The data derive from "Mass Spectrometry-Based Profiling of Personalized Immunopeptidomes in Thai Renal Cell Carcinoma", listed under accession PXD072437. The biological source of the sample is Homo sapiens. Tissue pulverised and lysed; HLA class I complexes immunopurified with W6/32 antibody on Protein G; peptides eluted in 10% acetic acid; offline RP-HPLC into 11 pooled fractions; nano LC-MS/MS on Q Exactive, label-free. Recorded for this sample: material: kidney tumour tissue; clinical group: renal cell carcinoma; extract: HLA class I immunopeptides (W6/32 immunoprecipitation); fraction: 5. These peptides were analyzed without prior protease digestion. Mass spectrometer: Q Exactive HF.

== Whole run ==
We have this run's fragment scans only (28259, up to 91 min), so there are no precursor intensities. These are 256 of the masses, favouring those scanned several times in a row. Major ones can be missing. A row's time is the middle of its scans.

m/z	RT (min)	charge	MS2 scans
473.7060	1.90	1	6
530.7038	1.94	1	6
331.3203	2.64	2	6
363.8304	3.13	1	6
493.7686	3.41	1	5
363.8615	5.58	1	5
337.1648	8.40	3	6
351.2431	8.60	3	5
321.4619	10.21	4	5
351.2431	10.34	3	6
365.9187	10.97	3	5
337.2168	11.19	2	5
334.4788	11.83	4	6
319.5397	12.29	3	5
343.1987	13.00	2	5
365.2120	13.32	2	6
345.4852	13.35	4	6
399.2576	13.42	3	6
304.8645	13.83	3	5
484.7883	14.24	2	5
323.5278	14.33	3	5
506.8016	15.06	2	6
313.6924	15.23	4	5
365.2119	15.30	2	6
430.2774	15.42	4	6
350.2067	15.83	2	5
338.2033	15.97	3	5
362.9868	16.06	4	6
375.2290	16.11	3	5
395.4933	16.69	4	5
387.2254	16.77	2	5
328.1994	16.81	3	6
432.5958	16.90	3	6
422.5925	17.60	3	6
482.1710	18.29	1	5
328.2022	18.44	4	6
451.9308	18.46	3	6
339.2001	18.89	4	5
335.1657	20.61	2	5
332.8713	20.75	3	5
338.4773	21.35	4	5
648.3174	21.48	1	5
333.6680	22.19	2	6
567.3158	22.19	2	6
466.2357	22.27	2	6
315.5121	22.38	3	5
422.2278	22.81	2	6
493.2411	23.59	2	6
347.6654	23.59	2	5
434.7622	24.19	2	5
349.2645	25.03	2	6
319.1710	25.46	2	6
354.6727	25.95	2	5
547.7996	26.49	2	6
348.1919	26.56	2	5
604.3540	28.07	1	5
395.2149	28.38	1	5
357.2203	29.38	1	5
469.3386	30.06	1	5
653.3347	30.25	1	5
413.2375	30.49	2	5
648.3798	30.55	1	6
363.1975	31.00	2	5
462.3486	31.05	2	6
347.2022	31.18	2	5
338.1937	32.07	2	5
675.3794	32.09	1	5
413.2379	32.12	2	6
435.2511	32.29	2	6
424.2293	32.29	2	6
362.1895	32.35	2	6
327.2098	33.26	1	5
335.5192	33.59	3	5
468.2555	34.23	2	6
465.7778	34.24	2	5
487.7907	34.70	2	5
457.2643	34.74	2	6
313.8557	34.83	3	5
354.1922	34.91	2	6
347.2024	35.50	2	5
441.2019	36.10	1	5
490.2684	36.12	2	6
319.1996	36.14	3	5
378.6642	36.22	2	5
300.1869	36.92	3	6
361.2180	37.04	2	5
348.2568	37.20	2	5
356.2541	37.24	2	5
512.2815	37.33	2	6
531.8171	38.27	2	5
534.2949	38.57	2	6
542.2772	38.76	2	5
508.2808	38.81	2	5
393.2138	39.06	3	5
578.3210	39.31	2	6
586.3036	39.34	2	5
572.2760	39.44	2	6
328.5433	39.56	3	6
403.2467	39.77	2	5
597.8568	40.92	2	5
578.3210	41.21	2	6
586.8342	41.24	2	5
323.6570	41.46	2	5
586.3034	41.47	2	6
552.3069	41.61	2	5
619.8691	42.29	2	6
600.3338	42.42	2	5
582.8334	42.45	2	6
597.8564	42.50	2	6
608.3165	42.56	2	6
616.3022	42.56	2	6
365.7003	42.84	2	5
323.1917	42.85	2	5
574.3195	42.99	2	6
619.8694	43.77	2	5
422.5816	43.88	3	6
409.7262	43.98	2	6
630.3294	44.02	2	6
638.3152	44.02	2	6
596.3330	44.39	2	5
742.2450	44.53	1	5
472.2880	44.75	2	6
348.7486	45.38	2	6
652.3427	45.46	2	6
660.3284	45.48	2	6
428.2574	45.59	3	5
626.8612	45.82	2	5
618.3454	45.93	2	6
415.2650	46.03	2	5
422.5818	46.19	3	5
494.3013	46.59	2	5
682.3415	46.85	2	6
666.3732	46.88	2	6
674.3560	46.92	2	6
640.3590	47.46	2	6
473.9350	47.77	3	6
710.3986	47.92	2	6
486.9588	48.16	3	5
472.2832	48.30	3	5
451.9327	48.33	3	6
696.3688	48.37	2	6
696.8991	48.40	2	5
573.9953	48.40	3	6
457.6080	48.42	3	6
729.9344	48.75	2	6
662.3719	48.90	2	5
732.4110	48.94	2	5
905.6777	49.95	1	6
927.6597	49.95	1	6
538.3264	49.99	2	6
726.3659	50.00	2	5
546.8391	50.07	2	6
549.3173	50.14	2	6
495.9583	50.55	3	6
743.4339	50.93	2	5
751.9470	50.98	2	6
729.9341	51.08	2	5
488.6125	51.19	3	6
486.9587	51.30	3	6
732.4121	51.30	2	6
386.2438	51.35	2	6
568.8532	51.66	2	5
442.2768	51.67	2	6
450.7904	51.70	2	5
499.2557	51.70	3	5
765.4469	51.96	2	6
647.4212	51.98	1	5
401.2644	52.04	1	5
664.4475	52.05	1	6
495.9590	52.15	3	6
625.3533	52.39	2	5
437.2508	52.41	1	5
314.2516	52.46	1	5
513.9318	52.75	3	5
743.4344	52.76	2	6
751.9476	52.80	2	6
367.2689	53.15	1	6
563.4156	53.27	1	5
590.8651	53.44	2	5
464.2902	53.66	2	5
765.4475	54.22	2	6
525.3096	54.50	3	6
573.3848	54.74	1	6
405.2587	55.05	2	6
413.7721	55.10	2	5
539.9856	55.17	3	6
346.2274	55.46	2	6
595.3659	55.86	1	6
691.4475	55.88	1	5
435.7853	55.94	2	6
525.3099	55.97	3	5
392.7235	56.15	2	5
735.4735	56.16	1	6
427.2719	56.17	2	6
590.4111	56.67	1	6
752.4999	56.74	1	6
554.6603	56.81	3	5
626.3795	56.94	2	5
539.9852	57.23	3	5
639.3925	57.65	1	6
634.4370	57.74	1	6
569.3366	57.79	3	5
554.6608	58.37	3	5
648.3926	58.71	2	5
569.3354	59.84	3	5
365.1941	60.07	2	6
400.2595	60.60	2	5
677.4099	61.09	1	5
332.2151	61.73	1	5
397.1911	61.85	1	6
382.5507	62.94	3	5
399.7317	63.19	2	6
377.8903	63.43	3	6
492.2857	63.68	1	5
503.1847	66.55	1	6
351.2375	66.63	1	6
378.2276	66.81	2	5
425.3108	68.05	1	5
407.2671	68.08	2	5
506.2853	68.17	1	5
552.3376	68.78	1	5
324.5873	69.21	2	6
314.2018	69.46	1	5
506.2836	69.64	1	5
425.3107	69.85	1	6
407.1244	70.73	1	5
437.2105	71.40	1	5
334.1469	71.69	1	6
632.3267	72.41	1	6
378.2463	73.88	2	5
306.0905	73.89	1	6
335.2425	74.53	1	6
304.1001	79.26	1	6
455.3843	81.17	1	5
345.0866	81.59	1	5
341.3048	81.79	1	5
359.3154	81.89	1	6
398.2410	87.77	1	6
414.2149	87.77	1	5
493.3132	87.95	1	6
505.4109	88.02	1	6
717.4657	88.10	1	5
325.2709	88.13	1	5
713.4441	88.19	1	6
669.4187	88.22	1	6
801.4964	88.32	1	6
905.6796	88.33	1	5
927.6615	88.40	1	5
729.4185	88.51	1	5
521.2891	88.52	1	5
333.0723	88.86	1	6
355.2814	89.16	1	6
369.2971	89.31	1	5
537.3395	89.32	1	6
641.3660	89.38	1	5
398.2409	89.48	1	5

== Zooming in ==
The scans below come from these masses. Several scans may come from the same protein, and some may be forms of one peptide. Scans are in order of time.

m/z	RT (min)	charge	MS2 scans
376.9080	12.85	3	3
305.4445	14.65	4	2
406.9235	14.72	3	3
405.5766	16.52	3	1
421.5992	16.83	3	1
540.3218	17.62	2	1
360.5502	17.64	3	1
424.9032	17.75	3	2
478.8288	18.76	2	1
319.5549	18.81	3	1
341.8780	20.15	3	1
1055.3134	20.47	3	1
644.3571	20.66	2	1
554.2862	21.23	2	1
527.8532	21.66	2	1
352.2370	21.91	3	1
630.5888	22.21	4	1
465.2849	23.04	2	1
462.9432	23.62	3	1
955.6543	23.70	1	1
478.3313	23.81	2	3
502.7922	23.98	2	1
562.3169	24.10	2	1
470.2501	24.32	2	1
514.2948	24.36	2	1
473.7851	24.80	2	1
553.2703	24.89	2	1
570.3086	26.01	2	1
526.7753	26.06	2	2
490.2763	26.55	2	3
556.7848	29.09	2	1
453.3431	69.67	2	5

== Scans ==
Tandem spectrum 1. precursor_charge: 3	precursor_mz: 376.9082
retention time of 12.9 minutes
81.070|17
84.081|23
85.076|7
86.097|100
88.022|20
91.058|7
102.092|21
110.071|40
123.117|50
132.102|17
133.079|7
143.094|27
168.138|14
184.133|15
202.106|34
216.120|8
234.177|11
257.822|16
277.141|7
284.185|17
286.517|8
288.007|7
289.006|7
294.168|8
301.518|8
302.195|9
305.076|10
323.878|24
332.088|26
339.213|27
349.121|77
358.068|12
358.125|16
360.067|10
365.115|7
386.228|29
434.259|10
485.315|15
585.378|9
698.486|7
Suggested sequence: HRHALRLLI
Est. probability: 98%
Identified fragments: 132.102 = y1, 698.486 = y6, 294.168 = b2, 386.228 = b6++, 277.141 = b2-NH3, 434.259 = b7-NH3++, 86.097 = imm(L/I), 110.071 = imm(H)

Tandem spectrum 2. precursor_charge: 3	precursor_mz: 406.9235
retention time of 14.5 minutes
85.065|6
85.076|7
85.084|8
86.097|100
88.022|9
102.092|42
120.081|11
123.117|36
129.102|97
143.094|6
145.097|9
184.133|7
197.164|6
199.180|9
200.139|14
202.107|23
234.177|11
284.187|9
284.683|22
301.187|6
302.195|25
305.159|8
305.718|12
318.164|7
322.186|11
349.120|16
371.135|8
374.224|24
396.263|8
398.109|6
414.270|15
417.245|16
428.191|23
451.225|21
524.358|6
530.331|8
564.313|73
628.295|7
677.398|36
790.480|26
Suggested sequence: KTAKLILERF
Est. probability: 99%
Identified fragments: 322.186 = y2, 451.225 = y3, 564.313 = y4, 677.398 = y5, 790.480 = y6, 301.187 = b3, 305.159 = y2-NH3, 524.358 = b5-H2O, 414.270 = TAKL internal, 86.097 = imm(L/I), 120.081 = imm(F)

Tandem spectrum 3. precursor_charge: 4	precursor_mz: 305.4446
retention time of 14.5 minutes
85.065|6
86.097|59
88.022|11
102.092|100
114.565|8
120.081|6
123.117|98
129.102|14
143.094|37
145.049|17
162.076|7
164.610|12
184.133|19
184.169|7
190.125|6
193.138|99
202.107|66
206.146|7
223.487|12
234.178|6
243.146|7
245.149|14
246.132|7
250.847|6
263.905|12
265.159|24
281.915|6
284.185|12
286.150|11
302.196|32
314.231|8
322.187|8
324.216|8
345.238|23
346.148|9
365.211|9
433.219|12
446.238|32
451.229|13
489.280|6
Suggested sequence: KKRKRAERF
Est. probability: 55%
Next best: KTAKLILERF (15%); something else (30%)
Identified fragments for the leading candidate: 322.187 = y2, 451.229 = y3, 129.102 = b2++, 433.219 = y3-H2O, 120.081 = imm(F)

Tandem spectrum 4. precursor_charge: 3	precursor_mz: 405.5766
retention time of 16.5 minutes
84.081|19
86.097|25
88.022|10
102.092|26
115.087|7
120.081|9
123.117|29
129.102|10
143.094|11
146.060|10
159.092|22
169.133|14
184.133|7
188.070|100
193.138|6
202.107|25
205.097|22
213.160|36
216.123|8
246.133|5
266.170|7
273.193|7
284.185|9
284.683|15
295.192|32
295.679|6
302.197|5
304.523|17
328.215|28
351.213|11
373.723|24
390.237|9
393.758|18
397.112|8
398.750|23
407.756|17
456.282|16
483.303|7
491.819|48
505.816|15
Suggested sequence: RRYPKLPVW
Est. probability: 99%
Identified fragments: 205.097 = y1, 351.213 = b5++, 407.756 = b6++, 456.282 = b7++, 505.816 = b8++, 398.750 = b6-H2O++, 84.081 = imm(K-NH3), 86.097 = imm(L/I), 159.092 = imm(W)

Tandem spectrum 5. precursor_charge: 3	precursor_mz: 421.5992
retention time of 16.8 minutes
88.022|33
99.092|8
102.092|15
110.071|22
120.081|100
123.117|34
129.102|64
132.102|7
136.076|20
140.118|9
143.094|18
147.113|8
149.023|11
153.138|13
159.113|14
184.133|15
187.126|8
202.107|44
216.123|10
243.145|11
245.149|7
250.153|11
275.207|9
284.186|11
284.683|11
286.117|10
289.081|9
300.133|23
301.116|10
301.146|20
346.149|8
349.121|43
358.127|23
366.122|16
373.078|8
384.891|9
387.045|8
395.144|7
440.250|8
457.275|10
Suggested sequence: KTNLFSALIKK
Est. probability: 90%
Identified fragments: 147.113 = y1, 275.207 = y2, 457.275 = b4, 129.102 = y1-H2O, 440.250 = b4-NH3, 120.081 = imm(F)

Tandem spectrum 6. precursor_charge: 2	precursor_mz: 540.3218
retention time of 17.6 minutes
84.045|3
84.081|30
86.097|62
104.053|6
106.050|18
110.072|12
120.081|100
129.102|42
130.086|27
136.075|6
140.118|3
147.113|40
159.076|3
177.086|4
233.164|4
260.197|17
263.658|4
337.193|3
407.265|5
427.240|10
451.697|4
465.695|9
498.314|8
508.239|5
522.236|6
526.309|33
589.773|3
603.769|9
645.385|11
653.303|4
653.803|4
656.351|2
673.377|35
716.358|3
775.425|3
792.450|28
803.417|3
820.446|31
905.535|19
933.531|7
Suggested sequence: RAAQVFFLK
Est. probability: 99%
Identified fragments: 147.113 = y1, 260.197 = y2, 407.265 = y3, 427.240 = b4, 526.309 = b5, 263.658 = b5++, 673.377 = b6, 337.193 = b6++, 820.446 = b7, 933.531 = b8, 129.102 = y1-H2O, 130.086 = y1-NH3, 656.351 = b6-NH3, 803.417 = b7-NH3, 498.314 = a5, 645.385 = a6, 792.450 = a7, 905.535 = a8, 84.045 = imm(Q-NH3), 84.081 = imm(K-NH3), 86.097 = imm(L/I), 120.081 = imm(F)

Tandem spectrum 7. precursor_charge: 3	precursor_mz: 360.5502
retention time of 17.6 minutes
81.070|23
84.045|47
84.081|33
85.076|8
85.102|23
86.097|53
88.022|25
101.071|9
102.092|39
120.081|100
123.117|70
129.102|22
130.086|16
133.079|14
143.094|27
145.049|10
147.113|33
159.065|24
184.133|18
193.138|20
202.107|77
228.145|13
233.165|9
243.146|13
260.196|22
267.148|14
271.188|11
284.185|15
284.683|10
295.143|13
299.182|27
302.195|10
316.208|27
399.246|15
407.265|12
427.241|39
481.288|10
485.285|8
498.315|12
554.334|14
The same neutral mass as scan 6, at another charge and at about the same time. Recurring here: that scan's b4, y1, y2 and y3.
Suggested sequence: RAAQVFFLK
Est. probability: 99%
Identified fragments: 147.113 = y1, 260.196 = y2, 407.265 = y3, 554.334 = y4, 228.145 = b2, 299.182 = b3, 427.241 = b4, 129.102 = y1-H2O, 130.086 = y1-NH3, 271.188 = a3, 399.246 = a4, 84.045 = imm(Q-NH3), 84.081 = imm(K-NH3), 86.097 = imm(L/I), 101.071 = imm(Q), 120.081 = imm(F)

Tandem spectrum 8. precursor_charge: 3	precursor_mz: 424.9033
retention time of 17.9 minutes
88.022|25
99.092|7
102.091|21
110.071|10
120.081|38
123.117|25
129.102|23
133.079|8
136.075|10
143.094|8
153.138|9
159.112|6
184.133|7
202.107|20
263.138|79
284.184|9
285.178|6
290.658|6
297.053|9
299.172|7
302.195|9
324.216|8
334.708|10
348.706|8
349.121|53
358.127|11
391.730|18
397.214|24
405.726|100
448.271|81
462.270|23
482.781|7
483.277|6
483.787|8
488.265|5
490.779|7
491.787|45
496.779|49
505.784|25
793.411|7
Suggested sequence: RRHFVNLSPF
Est. probability: 99%
Identified fragments: 263.138 = y2, 299.172 = b4++, 348.706 = b5++, 405.726 = b6++, 462.270 = b7++, 505.784 = b8++, 290.658 = b4-NH3++, 793.411 = b6-NH3, 397.214 = b6-NH3++, 496.779 = b8-H2O++, 110.071 = imm(H), 120.081 = imm(F)

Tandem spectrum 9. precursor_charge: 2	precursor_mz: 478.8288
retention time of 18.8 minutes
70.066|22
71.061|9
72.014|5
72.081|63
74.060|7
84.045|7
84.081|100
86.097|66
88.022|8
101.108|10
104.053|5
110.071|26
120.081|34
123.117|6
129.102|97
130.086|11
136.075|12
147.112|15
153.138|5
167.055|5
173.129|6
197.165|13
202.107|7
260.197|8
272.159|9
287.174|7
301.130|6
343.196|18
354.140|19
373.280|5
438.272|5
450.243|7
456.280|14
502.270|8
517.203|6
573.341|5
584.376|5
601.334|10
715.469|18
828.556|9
Suggested sequence: KISALALLK
Est. probability: 55%
Next best: KIQTIILK (35%); KLVDLKLK (10%)
Identified fragments for the leading candidate: 147.112 = y1, 260.197 = y2, 373.280 = y3, 715.469 = y7, 828.556 = y8, 584.376 = b6, 129.102 = y1-H2O, 130.086 = y1-NH3, 101.108 = a1, 272.159 = ISA internal, 343.196 = SALA internal, 84.081 = imm(K-NH3), 86.097 = imm(L/I)

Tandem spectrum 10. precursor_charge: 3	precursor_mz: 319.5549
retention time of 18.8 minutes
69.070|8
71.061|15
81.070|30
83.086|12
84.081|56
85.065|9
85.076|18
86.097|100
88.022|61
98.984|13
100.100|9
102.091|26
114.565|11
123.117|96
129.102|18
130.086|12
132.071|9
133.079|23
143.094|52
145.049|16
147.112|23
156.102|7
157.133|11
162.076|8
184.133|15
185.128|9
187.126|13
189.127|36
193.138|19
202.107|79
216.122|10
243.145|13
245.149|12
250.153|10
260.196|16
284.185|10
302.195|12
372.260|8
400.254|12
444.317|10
Suggested sequence: KISALALLK
Est. probability: 98%
Identified fragments: 147.112 = y1, 260.196 = y2, 444.317 = y4, 400.254 = b4, 129.102 = y1-H2O, 130.086 = y1-NH3, 372.260 = a4, 84.081 = imm(K-NH3), 86.097 = imm(L/I)

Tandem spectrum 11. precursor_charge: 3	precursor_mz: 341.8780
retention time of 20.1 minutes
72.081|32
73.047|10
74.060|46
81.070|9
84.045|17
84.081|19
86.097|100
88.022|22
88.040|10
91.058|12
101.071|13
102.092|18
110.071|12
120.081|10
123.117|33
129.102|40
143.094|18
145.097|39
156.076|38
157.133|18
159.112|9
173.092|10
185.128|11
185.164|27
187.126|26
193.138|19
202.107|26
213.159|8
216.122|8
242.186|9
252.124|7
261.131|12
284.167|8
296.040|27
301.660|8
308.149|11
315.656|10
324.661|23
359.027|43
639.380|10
Suggested sequence: TALVELLKH
Est. probability: 90%
Identified fragments: 156.076 = y1, 284.167 = y2, 639.380 = y5, 173.092 = b2, 74.060 = a1, 145.097 = a2, 72.081 = imm(V), 84.045 = imm(E-H2O), 84.081 = imm(K-NH3), 86.097 = imm(L/I), 110.071 = imm(H)

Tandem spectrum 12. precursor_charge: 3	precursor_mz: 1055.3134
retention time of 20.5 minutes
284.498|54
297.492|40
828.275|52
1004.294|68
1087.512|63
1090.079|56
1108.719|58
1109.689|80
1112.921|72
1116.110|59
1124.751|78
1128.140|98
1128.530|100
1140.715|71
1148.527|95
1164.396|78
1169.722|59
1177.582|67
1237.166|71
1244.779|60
Suggested sequence: unassigned

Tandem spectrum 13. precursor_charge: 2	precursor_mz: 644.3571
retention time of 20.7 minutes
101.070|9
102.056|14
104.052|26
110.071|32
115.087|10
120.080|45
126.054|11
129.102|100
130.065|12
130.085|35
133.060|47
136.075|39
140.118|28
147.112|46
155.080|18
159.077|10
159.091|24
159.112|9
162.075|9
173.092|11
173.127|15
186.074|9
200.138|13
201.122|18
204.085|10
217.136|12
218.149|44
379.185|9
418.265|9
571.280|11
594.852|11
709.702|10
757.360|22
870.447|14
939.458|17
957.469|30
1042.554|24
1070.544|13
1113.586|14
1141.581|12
Suggested sequence: RVEEGWLSLAK
Est. probability: 99%
Identified fragments: 147.112 = y1, 218.149 = y2, 418.265 = y4, 571.280 = b5, 757.360 = b6, 379.185 = b6++, 870.447 = b7, 957.469 = b8, 1070.544 = b9, 1141.581 = b10, 129.102 = y1-H2O, 130.085 = y1-NH3, 200.138 = y2-H2O, 201.122 = y2-NH3, 1113.586 = y10-H2O, 939.458 = b8-H2O, 102.056 = imm(E), 159.091 = imm(W)

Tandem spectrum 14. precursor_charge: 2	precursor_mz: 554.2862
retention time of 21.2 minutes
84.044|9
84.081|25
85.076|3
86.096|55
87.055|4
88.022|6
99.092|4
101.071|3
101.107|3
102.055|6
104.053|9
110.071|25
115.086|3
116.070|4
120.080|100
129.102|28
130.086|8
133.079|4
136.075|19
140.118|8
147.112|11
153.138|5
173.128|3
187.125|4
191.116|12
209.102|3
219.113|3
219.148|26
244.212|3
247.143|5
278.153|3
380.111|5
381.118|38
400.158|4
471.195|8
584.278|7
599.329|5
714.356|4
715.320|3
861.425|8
Suggested sequence: FVFDHALMK
Est. probability: 99%
Identified fragments: 147.112 = y1, 278.153 = y2, 599.329 = y5, 714.356 = y6, 861.425 = y7, 247.143 = b2, 129.102 = y1-H2O, 130.086 = y1-NH3, 219.148 = a2, 209.102 = HA internal, 400.158 = FDH internal, 471.195 = FDHA internal, 84.081 = imm(K-NH3), 86.096 = imm(L/I), 101.107 = imm(K), 104.053 = imm(M), 110.071 = imm(H), 120.080 = imm(F)

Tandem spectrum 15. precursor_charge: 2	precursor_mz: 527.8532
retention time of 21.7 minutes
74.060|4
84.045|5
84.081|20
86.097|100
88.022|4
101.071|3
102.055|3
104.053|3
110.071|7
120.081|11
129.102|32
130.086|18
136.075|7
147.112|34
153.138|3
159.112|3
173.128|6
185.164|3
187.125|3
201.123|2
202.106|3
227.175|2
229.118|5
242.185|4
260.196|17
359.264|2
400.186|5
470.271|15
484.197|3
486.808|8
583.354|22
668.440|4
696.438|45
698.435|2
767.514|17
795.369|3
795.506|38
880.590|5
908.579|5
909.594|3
Suggested sequence: RVVDLLVIK
Est. probability: 99%
Identified fragments: 147.112 = y1, 260.196 = y2, 359.264 = y3, 470.271 = b4, 583.354 = b5, 696.438 = b6, 795.506 = b7, 129.102 = y1-H2O, 130.086 = y1-NH3, 242.185 = y2-H2O, 880.590 = y8-H2O, 668.440 = a6, 767.514 = a7, 201.123 = DL-CO internal, 227.175 = LL internal, 229.118 = DL internal, 84.081 = imm(K-NH3), 86.097 = imm(L/I)

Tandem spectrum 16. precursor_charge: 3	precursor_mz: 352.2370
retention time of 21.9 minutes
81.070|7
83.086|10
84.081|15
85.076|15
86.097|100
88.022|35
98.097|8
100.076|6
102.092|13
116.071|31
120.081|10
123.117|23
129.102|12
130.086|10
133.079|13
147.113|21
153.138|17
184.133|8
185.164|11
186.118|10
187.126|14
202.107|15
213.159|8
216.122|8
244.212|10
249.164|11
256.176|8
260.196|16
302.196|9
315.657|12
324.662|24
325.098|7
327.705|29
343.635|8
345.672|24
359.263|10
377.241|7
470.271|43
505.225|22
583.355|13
Same neutral mass as scan 15, at another charge and at about the same time. The peaks in common include that scan's b4, b5, y1, y2 and y3.
Suggested sequence: RVVDLLVIK
Est. probability: 99%
Identified fragments: 147.113 = y1, 260.196 = y2, 359.263 = y3, 256.176 = b2, 470.271 = b4, 583.355 = b5, 129.102 = y1-H2O, 130.086 = y1-NH3, 120.081 = b2-NH3++, 84.081 = imm(K-NH3), 86.097 = imm(L/I)

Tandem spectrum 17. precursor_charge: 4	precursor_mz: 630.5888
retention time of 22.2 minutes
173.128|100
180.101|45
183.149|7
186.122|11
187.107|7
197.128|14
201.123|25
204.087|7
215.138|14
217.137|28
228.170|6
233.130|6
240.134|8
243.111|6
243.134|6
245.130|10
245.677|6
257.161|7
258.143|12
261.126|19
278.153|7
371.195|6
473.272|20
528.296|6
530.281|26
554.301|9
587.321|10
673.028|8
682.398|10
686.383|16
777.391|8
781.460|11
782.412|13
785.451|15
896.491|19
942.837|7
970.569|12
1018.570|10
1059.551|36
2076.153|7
Suggested sequence: no peptide assigned

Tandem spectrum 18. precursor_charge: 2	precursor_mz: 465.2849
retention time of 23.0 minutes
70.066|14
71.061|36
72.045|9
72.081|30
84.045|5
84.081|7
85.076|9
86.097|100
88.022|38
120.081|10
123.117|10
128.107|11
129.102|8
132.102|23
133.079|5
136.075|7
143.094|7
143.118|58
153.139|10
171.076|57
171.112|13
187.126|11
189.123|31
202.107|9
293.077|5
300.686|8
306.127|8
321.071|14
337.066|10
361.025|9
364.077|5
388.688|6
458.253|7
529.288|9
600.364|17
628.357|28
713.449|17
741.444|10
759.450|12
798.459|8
Suggested sequence: AVMRAVIGI
Est. probability: 99%
Identified fragments: 132.102 = y1, 189.123 = y2, 759.450 = y7, 171.112 = b2, 458.253 = b4, 529.288 = b5, 628.357 = b6, 741.444 = b7, 798.459 = b8, 143.118 = a2, 600.364 = a6, 713.449 = a7, 72.081 = imm(V), 86.097 = imm(L/I)

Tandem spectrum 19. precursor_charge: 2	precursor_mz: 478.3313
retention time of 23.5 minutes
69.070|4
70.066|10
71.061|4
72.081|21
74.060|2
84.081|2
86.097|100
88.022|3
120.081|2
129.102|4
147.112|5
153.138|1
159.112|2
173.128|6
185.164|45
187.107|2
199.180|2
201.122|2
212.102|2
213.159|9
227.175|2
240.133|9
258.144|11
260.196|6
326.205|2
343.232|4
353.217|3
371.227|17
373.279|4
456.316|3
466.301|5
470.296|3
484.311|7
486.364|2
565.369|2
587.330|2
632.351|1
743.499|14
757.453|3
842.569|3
Suggested sequence: IVGTVLIIK
Est. probability: 99%
Identified fragments: 147.112 = y1, 260.196 = y2, 373.279 = y3, 486.364 = y4, 743.499 = y7, 842.569 = y8, 213.159 = b2, 371.227 = b4, 470.296 = b5, 129.102 = y1-H2O, 353.217 = b4-H2O, 565.369 = b6-H2O, 185.164 = a2, 343.232 = a4, 173.128 = TV-CO internal, 199.180 = LI-CO internal, 201.122 = TV internal, 227.175 = LI internal, 240.133 = VGT-H2O internal, 258.144 = VGT internal, 72.081 = imm(V), 74.060 = imm(T), 84.081 = imm(K-NH3), 86.097 = imm(L/I)

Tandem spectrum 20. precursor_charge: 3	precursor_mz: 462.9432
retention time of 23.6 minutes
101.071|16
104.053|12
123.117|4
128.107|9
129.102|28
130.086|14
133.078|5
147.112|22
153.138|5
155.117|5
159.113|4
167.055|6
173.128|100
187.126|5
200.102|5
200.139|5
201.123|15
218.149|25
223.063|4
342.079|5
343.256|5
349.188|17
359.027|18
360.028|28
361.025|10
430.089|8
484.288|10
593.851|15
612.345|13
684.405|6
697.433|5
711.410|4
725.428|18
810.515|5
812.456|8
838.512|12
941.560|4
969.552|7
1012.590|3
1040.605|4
Suggested sequence: TVLRVDQIIMAK
Est. probability: 99%
Identified fragments: 147.112 = y1, 218.149 = y2, 349.188 = y3, 593.851 = y10++, 201.123 = b2, 684.405 = b6, 812.456 = b7, 129.102 = y1-H2O, 130.086 = y1-NH3, 200.139 = y2-H2O, 612.345 = b11-NH3++, 173.128 = a2, 484.288 = LRVD internal, 101.071 = imm(Q), 104.053 = imm(M)

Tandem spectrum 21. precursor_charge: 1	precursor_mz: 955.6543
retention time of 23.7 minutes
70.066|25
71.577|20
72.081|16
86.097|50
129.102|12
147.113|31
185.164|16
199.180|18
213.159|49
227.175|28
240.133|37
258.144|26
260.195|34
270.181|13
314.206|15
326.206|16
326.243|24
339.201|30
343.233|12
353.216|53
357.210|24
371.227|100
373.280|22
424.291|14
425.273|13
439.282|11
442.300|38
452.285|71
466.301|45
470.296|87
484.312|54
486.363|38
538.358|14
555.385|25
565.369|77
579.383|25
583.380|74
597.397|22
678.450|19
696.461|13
Same neutral mass as scan 19, in a different charge state and at about the same time. Shared peaks include scan 19's b2, b4, b5, y1, y2, y3 and y4.
Suggested sequence: IVGTVLIIK
Est. probability: 99%
Identified fragments: 147.113 = y1, 260.195 = y2, 373.280 = y3, 486.363 = y4, 213.159 = b2, 270.181 = b3, 371.227 = b4, 470.296 = b5, 583.380 = b6, 696.461 = b7, 129.102 = y1-H2O, 353.216 = b4-H2O, 452.285 = b5-H2O, 565.369 = b6-H2O, 678.450 = b7-H2O, 185.164 = a2, 343.233 = a4, 442.300 = a5, 555.385 = a6, 199.180 = LI-CO internal, 227.175 = LI internal, 240.133 = VGT-H2O internal, 258.144 = VGT internal, 314.206 = TVL internal, 326.243 = VLI internal, 357.210 = VGTV internal, 72.081 = imm(V), 86.097 = imm(L/I)

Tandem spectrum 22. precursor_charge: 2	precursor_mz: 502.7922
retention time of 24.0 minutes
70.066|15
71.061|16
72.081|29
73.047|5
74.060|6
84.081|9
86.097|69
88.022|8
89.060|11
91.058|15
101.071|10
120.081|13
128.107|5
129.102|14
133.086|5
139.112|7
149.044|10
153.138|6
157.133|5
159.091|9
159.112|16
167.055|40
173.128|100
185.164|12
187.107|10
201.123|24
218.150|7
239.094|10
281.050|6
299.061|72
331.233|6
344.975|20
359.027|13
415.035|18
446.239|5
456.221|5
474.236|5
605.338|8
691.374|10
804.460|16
Suggested sequence: TVLSSWIAK
Est. probability: 98%
Identified fragments: 218.150 = y2, 331.233 = y3, 691.374 = y6, 804.460 = y7, 201.123 = b2, 129.102 = y1-H2O, 74.060 = a1, 173.128 = a2, 474.236 = LSSW internal, 72.081 = imm(V), 84.081 = imm(K-NH3), 86.097 = imm(L/I), 159.091 = imm(W)

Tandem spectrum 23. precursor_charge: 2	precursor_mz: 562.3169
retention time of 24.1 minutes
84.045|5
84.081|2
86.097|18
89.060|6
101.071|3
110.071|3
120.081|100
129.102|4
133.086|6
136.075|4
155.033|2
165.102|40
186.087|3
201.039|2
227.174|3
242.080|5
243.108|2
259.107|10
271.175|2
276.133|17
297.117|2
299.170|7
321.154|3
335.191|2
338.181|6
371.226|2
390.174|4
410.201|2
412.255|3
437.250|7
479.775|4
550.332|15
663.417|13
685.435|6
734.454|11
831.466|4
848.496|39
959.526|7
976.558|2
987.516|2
Suggested sequence: FQNALIVRY
Est. probability: 75%
Next best: FQNALLVRY (25%)
Identified fragments for the leading candidate: 338.181 = y2, 437.250 = y3, 550.332 = y4, 663.417 = y5, 734.454 = y6, 848.496 = y7, 976.558 = y8, 276.133 = b2, 390.174 = b3, 321.154 = y2-NH3, 831.466 = y7-NH3, 959.526 = y8-NH3, 259.107 = b2-NH3, 186.087 = NA internal, 227.174 = LI internal, 243.108 = QN internal, 299.170 = NAL internal, 412.255 = NALI internal, 84.045 = imm(Q-NH3), 86.097 = imm(L/I), 101.071 = imm(Q), 120.081 = imm(F), 136.075 = imm(Y)

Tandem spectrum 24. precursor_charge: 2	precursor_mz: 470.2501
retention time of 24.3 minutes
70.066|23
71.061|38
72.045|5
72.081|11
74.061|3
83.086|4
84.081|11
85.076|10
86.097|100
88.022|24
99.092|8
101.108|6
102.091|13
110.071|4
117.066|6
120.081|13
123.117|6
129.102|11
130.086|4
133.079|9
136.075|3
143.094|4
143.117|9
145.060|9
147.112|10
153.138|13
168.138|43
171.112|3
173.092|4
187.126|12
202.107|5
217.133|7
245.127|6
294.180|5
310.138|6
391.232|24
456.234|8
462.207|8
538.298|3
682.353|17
Suggested sequence: SGLGSFPFK
Est. probability: 99%
Identified fragments: 147.112 = y1, 294.180 = y2, 391.232 = y3, 538.298 = y4, 682.353 = y6, 145.060 = b2, 129.102 = y1-H2O, 130.086 = y1-NH3, 117.066 = a2, 143.117 = GL-CO internal, 171.112 = GL internal, 217.133 = FP-CO internal, 245.127 = FP internal, 70.066 = imm(P), 84.081 = imm(K-NH3), 86.097 = imm(L/I), 101.108 = imm(K), 120.081 = imm(F)

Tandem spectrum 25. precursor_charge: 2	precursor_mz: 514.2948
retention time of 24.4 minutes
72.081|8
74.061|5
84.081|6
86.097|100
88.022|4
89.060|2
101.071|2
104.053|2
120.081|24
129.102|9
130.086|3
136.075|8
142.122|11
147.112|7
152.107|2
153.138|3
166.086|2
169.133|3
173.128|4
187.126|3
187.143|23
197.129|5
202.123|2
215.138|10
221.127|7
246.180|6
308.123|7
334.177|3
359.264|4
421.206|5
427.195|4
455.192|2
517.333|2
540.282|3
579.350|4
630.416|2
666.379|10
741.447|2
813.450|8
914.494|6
Suggested sequence: ITFSGYLVK
Est. probability: 99%
Identified fragments: 147.112 = y1, 246.180 = y2, 359.264 = y3, 579.350 = y5, 666.379 = y6, 813.450 = y7, 914.494 = y8, 215.138 = b2, 129.102 = y1-H2O, 130.086 = y1-NH3, 197.129 = b2-H2O, 187.143 = a2, 308.123 = SGY internal, 334.177 = GYL internal, 421.206 = SGYL internal, 455.192 = FSGY internal, 72.081 = imm(V), 74.061 = imm(T), 84.081 = imm(K-NH3), 86.097 = imm(L/I), 120.081 = imm(F), 136.075 = imm(Y)

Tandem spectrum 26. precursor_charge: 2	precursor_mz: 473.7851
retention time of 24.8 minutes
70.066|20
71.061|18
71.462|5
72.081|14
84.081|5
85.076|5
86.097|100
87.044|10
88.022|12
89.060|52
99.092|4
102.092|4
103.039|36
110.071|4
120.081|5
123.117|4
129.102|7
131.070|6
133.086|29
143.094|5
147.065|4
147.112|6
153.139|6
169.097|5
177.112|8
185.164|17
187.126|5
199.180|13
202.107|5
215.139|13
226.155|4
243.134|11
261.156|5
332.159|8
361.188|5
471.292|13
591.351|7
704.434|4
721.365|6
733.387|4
Suggested sequence: IELPAYLK
Est. probability: 55%
Next best: ELISFPLK (30%); IESPLFLK (5%)
Identified fragments for the leading candidate: 147.112 = y1, 591.351 = y5, 704.434 = y6, 243.134 = b2, 129.102 = y1-H2O, 215.139 = a2, 332.159 = PAY internal, 70.066 = imm(P), 84.081 = imm(K-NH3), 86.097 = imm(L/I)

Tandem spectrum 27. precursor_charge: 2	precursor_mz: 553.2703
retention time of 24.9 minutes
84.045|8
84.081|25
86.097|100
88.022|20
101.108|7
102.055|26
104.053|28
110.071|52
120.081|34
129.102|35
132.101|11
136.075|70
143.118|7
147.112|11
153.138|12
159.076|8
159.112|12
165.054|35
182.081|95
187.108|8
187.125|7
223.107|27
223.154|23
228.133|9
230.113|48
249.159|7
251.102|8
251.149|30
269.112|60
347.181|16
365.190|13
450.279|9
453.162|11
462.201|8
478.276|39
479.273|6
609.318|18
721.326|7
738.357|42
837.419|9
Suggested sequence: HINLMEVSY
Est. probability: 99%
Identified fragments: 182.081 = y1, 269.112 = y2, 251.149 = b2, 365.190 = b3, 478.276 = b4, 609.318 = b5, 738.357 = b6, 837.419 = b7, 251.102 = y2-H2O, 347.181 = b3-H2O, 721.326 = b6-NH3, 223.154 = a2, 450.279 = a4, 159.112 = VS-CO internal, 187.108 = VS internal, 228.133 = IN internal, 84.045 = imm(E-H2O), 86.097 = imm(L/I), 102.055 = imm(E), 104.053 = imm(M), 110.071 = imm(H), 136.075 = imm(Y)

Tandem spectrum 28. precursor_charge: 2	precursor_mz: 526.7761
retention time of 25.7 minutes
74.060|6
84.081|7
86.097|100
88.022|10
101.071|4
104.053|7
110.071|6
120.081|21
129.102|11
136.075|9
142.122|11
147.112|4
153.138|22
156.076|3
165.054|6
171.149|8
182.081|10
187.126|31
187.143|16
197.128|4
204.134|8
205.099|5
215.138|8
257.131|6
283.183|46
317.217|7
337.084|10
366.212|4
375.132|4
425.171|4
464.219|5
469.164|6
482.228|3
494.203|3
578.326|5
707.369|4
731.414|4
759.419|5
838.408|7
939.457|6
Suggested sequence: ITMENFLGK
Est. probability: 99%
Identified fragments: 147.112 = y1, 204.134 = y2, 317.217 = y3, 578.326 = y5, 707.369 = y6, 838.408 = y7, 939.457 = y8, 215.138 = b2, 129.102 = y1-H2O, 197.128 = b2-H2O, 187.143 = a2, 375.132 = MEN internal, 74.060 = imm(T), 84.081 = imm(K-NH3), 86.097 = imm(L/I), 104.053 = imm(M), 120.081 = imm(F)

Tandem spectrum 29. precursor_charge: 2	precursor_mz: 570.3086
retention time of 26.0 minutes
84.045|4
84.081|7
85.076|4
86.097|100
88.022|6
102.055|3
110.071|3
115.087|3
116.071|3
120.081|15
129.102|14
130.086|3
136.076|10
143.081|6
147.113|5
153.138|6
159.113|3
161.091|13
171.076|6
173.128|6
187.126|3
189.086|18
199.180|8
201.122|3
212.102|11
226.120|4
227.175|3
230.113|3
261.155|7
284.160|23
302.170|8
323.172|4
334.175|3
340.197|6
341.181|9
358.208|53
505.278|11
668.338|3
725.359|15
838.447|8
Suggested sequence: TSLLGYFPNK
Est. probability: 99%
Identified fragments: 147.113 = y1, 261.155 = y2, 358.208 = y3, 505.278 = y4, 668.338 = y5, 725.359 = y6, 838.447 = y7, 189.086 = b2, 302.170 = b3, 129.102 = y1-H2O, 130.086 = y1-NH3, 340.197 = y3-H2O, 341.181 = y3-NH3, 171.076 = b2-H2O, 284.160 = b3-H2O, 161.091 = a2, 173.128 = SL-CO internal, 199.180 = LL-CO internal, 201.122 = SL internal, 212.102 = PN internal, 227.175 = LL internal, 334.175 = LGY internal, 84.081 = imm(K-NH3), 86.097 = imm(L/I), 120.081 = imm(F), 136.076 = imm(Y)

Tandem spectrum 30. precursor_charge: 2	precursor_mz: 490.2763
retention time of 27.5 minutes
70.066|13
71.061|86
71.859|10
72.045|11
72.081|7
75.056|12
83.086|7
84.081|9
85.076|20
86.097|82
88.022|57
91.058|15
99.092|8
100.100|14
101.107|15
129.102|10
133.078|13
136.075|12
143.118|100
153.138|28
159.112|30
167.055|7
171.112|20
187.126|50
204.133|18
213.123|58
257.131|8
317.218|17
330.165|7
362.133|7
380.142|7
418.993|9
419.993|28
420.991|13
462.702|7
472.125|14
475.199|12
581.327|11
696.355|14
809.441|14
Suggested sequence: GILDTYLGK
Est. probability: 99%
Identified fragments: 204.133 = y2, 317.218 = y3, 581.327 = y5, 696.355 = y6, 809.441 = y7, 171.112 = b2, 129.102 = y1-H2O, 143.118 = a2, 330.165 = LDT internal, 362.133 = DTY-H2O internal, 380.142 = DTY internal, 84.081 = imm(K-NH3), 86.097 = imm(L/I), 101.107 = imm(K), 136.075 = imm(Y)

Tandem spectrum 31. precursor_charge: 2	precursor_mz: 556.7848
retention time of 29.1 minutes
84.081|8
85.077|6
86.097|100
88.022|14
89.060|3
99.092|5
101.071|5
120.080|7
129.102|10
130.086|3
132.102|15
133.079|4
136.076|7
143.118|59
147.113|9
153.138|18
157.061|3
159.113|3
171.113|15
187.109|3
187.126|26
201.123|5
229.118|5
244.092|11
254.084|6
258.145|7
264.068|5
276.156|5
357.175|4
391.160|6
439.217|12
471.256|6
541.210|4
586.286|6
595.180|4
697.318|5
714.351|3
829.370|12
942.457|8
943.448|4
Suggested sequence: GLLDQFYEK
Est. probability: 99%
Identified fragments: 147.113 = y1, 276.156 = y2, 439.217 = y3, 586.286 = y4, 714.351 = y5, 829.370 = y6, 942.457 = y7, 171.113 = b2, 129.102 = y1-H2O, 130.086 = y1-NH3, 258.145 = y2-H2O, 697.318 = y5-NH3, 143.118 = a2, 201.123 = LD-CO internal, 229.118 = LD internal, 244.092 = DQ internal, 357.175 = LDQ internal, 391.160 = DQF internal, 84.081 = imm(K-NH3), 86.097 = imm(L/I), 101.071 = imm(Q), 120.080 = imm(F), 136.076 = imm(Y)

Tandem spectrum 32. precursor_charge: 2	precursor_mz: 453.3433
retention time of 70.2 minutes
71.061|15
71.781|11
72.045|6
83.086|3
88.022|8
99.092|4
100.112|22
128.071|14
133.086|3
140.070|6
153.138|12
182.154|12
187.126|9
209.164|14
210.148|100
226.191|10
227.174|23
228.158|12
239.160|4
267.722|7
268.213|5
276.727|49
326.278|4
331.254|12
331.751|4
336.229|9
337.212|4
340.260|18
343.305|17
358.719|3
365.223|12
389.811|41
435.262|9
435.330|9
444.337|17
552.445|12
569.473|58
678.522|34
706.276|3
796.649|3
Suggested sequence: unknown

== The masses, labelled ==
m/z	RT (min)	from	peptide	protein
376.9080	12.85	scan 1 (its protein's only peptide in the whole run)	HRHALRLLI	NELFB (rests on one peptide)
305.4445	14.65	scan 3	KKRKRAERF (uncertain)	-
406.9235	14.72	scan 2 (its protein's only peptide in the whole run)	KTAKLILERF	LNPK (rests on one peptide)
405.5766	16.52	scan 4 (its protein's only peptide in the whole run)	RRYPKLPVW	C5orf22 (rests on one peptide)
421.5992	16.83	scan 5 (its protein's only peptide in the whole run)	KTNLFSALIKK	ABL1 (rests on one peptide)
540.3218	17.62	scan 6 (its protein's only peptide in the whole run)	RAAQVFFLK	DUSP1 (rests on one peptide)
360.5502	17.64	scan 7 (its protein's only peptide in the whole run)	RAAQVFFLK	DUSP1 (rests on one peptide)
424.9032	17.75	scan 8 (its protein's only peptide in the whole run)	RRHFVNLSPF	CD163 (rests on one peptide)
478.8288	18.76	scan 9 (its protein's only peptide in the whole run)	KISALALLK (uncertain)	COPS5, if the peptide is right (rests on one peptide)
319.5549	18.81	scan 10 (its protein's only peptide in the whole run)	KISALALLK	COPS5 (rests on one peptide)
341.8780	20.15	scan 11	TALVELLKH	ALB of Bos taurus, a contaminant
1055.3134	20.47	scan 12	unlabelled	-
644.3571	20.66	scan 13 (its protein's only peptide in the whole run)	RVEEGWLSLAK	VMA22 (rests on one peptide)
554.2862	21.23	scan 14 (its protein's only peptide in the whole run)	FVFDHALMK	SC5D (rests on one peptide)
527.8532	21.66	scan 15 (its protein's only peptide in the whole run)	RVVDLLVIK	NDUFA6 (rests on one peptide)
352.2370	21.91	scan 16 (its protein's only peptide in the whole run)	RVVDLLVIK	NDUFA6 (rests on one peptide)
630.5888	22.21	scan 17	unlabelled	-
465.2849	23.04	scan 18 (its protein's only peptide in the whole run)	AVMRAVIGI	PRPF6 (rests on one peptide)
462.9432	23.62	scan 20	TVLRVDQIIMAK	CCT8
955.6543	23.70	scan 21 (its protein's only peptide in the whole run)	IVGTVLIIK	HLA-DPA1 (rests on one peptide)
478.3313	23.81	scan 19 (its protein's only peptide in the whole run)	IVGTVLIIK	HLA-DPA1 (rests on one peptide)
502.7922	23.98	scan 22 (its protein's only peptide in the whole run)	TVLSSWIAK	CADPS2 (rests on one peptide)
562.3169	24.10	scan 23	FQNALIVRY (I or L uncertain)	ALB of Bos taurus, a contaminant
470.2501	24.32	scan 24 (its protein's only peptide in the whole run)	SGLGSFPFK	GPATCH3 (rests on one peptide)
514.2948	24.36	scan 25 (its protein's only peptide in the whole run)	ITFSGYLVK	C1QTNF1 (rests on one peptide)
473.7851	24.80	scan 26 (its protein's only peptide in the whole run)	IELPAYLK (uncertain)	LAPTM5, if the peptide is right (rests on one peptide)
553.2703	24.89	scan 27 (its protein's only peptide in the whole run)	HINLMEVSY	PREX1 (rests on one peptide)
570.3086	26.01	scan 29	TSLLGYFPNK	RAD50
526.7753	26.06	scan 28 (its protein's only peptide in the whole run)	ITMENFLGK	ARSL (rests on one peptide)
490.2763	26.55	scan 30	GILDTYLGK	CCT8
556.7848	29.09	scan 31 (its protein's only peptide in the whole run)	GLLDQFYEK	SRPX2 (rests on one peptide)
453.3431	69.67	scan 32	unlabelled	-

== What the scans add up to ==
- Scans 11 and 23: 2 peptides of Albumin (ALB, P02769, Bos taurus), a common contaminant. These scans cover residues 426-434 and 550-558 of its 607 residues.
- Scans 20 and 30: 2 peptides of T-complex protein 1 subunit theta (CCT8, P50990). These scans cover residues 496-504 and 517-528 of its 548 residues.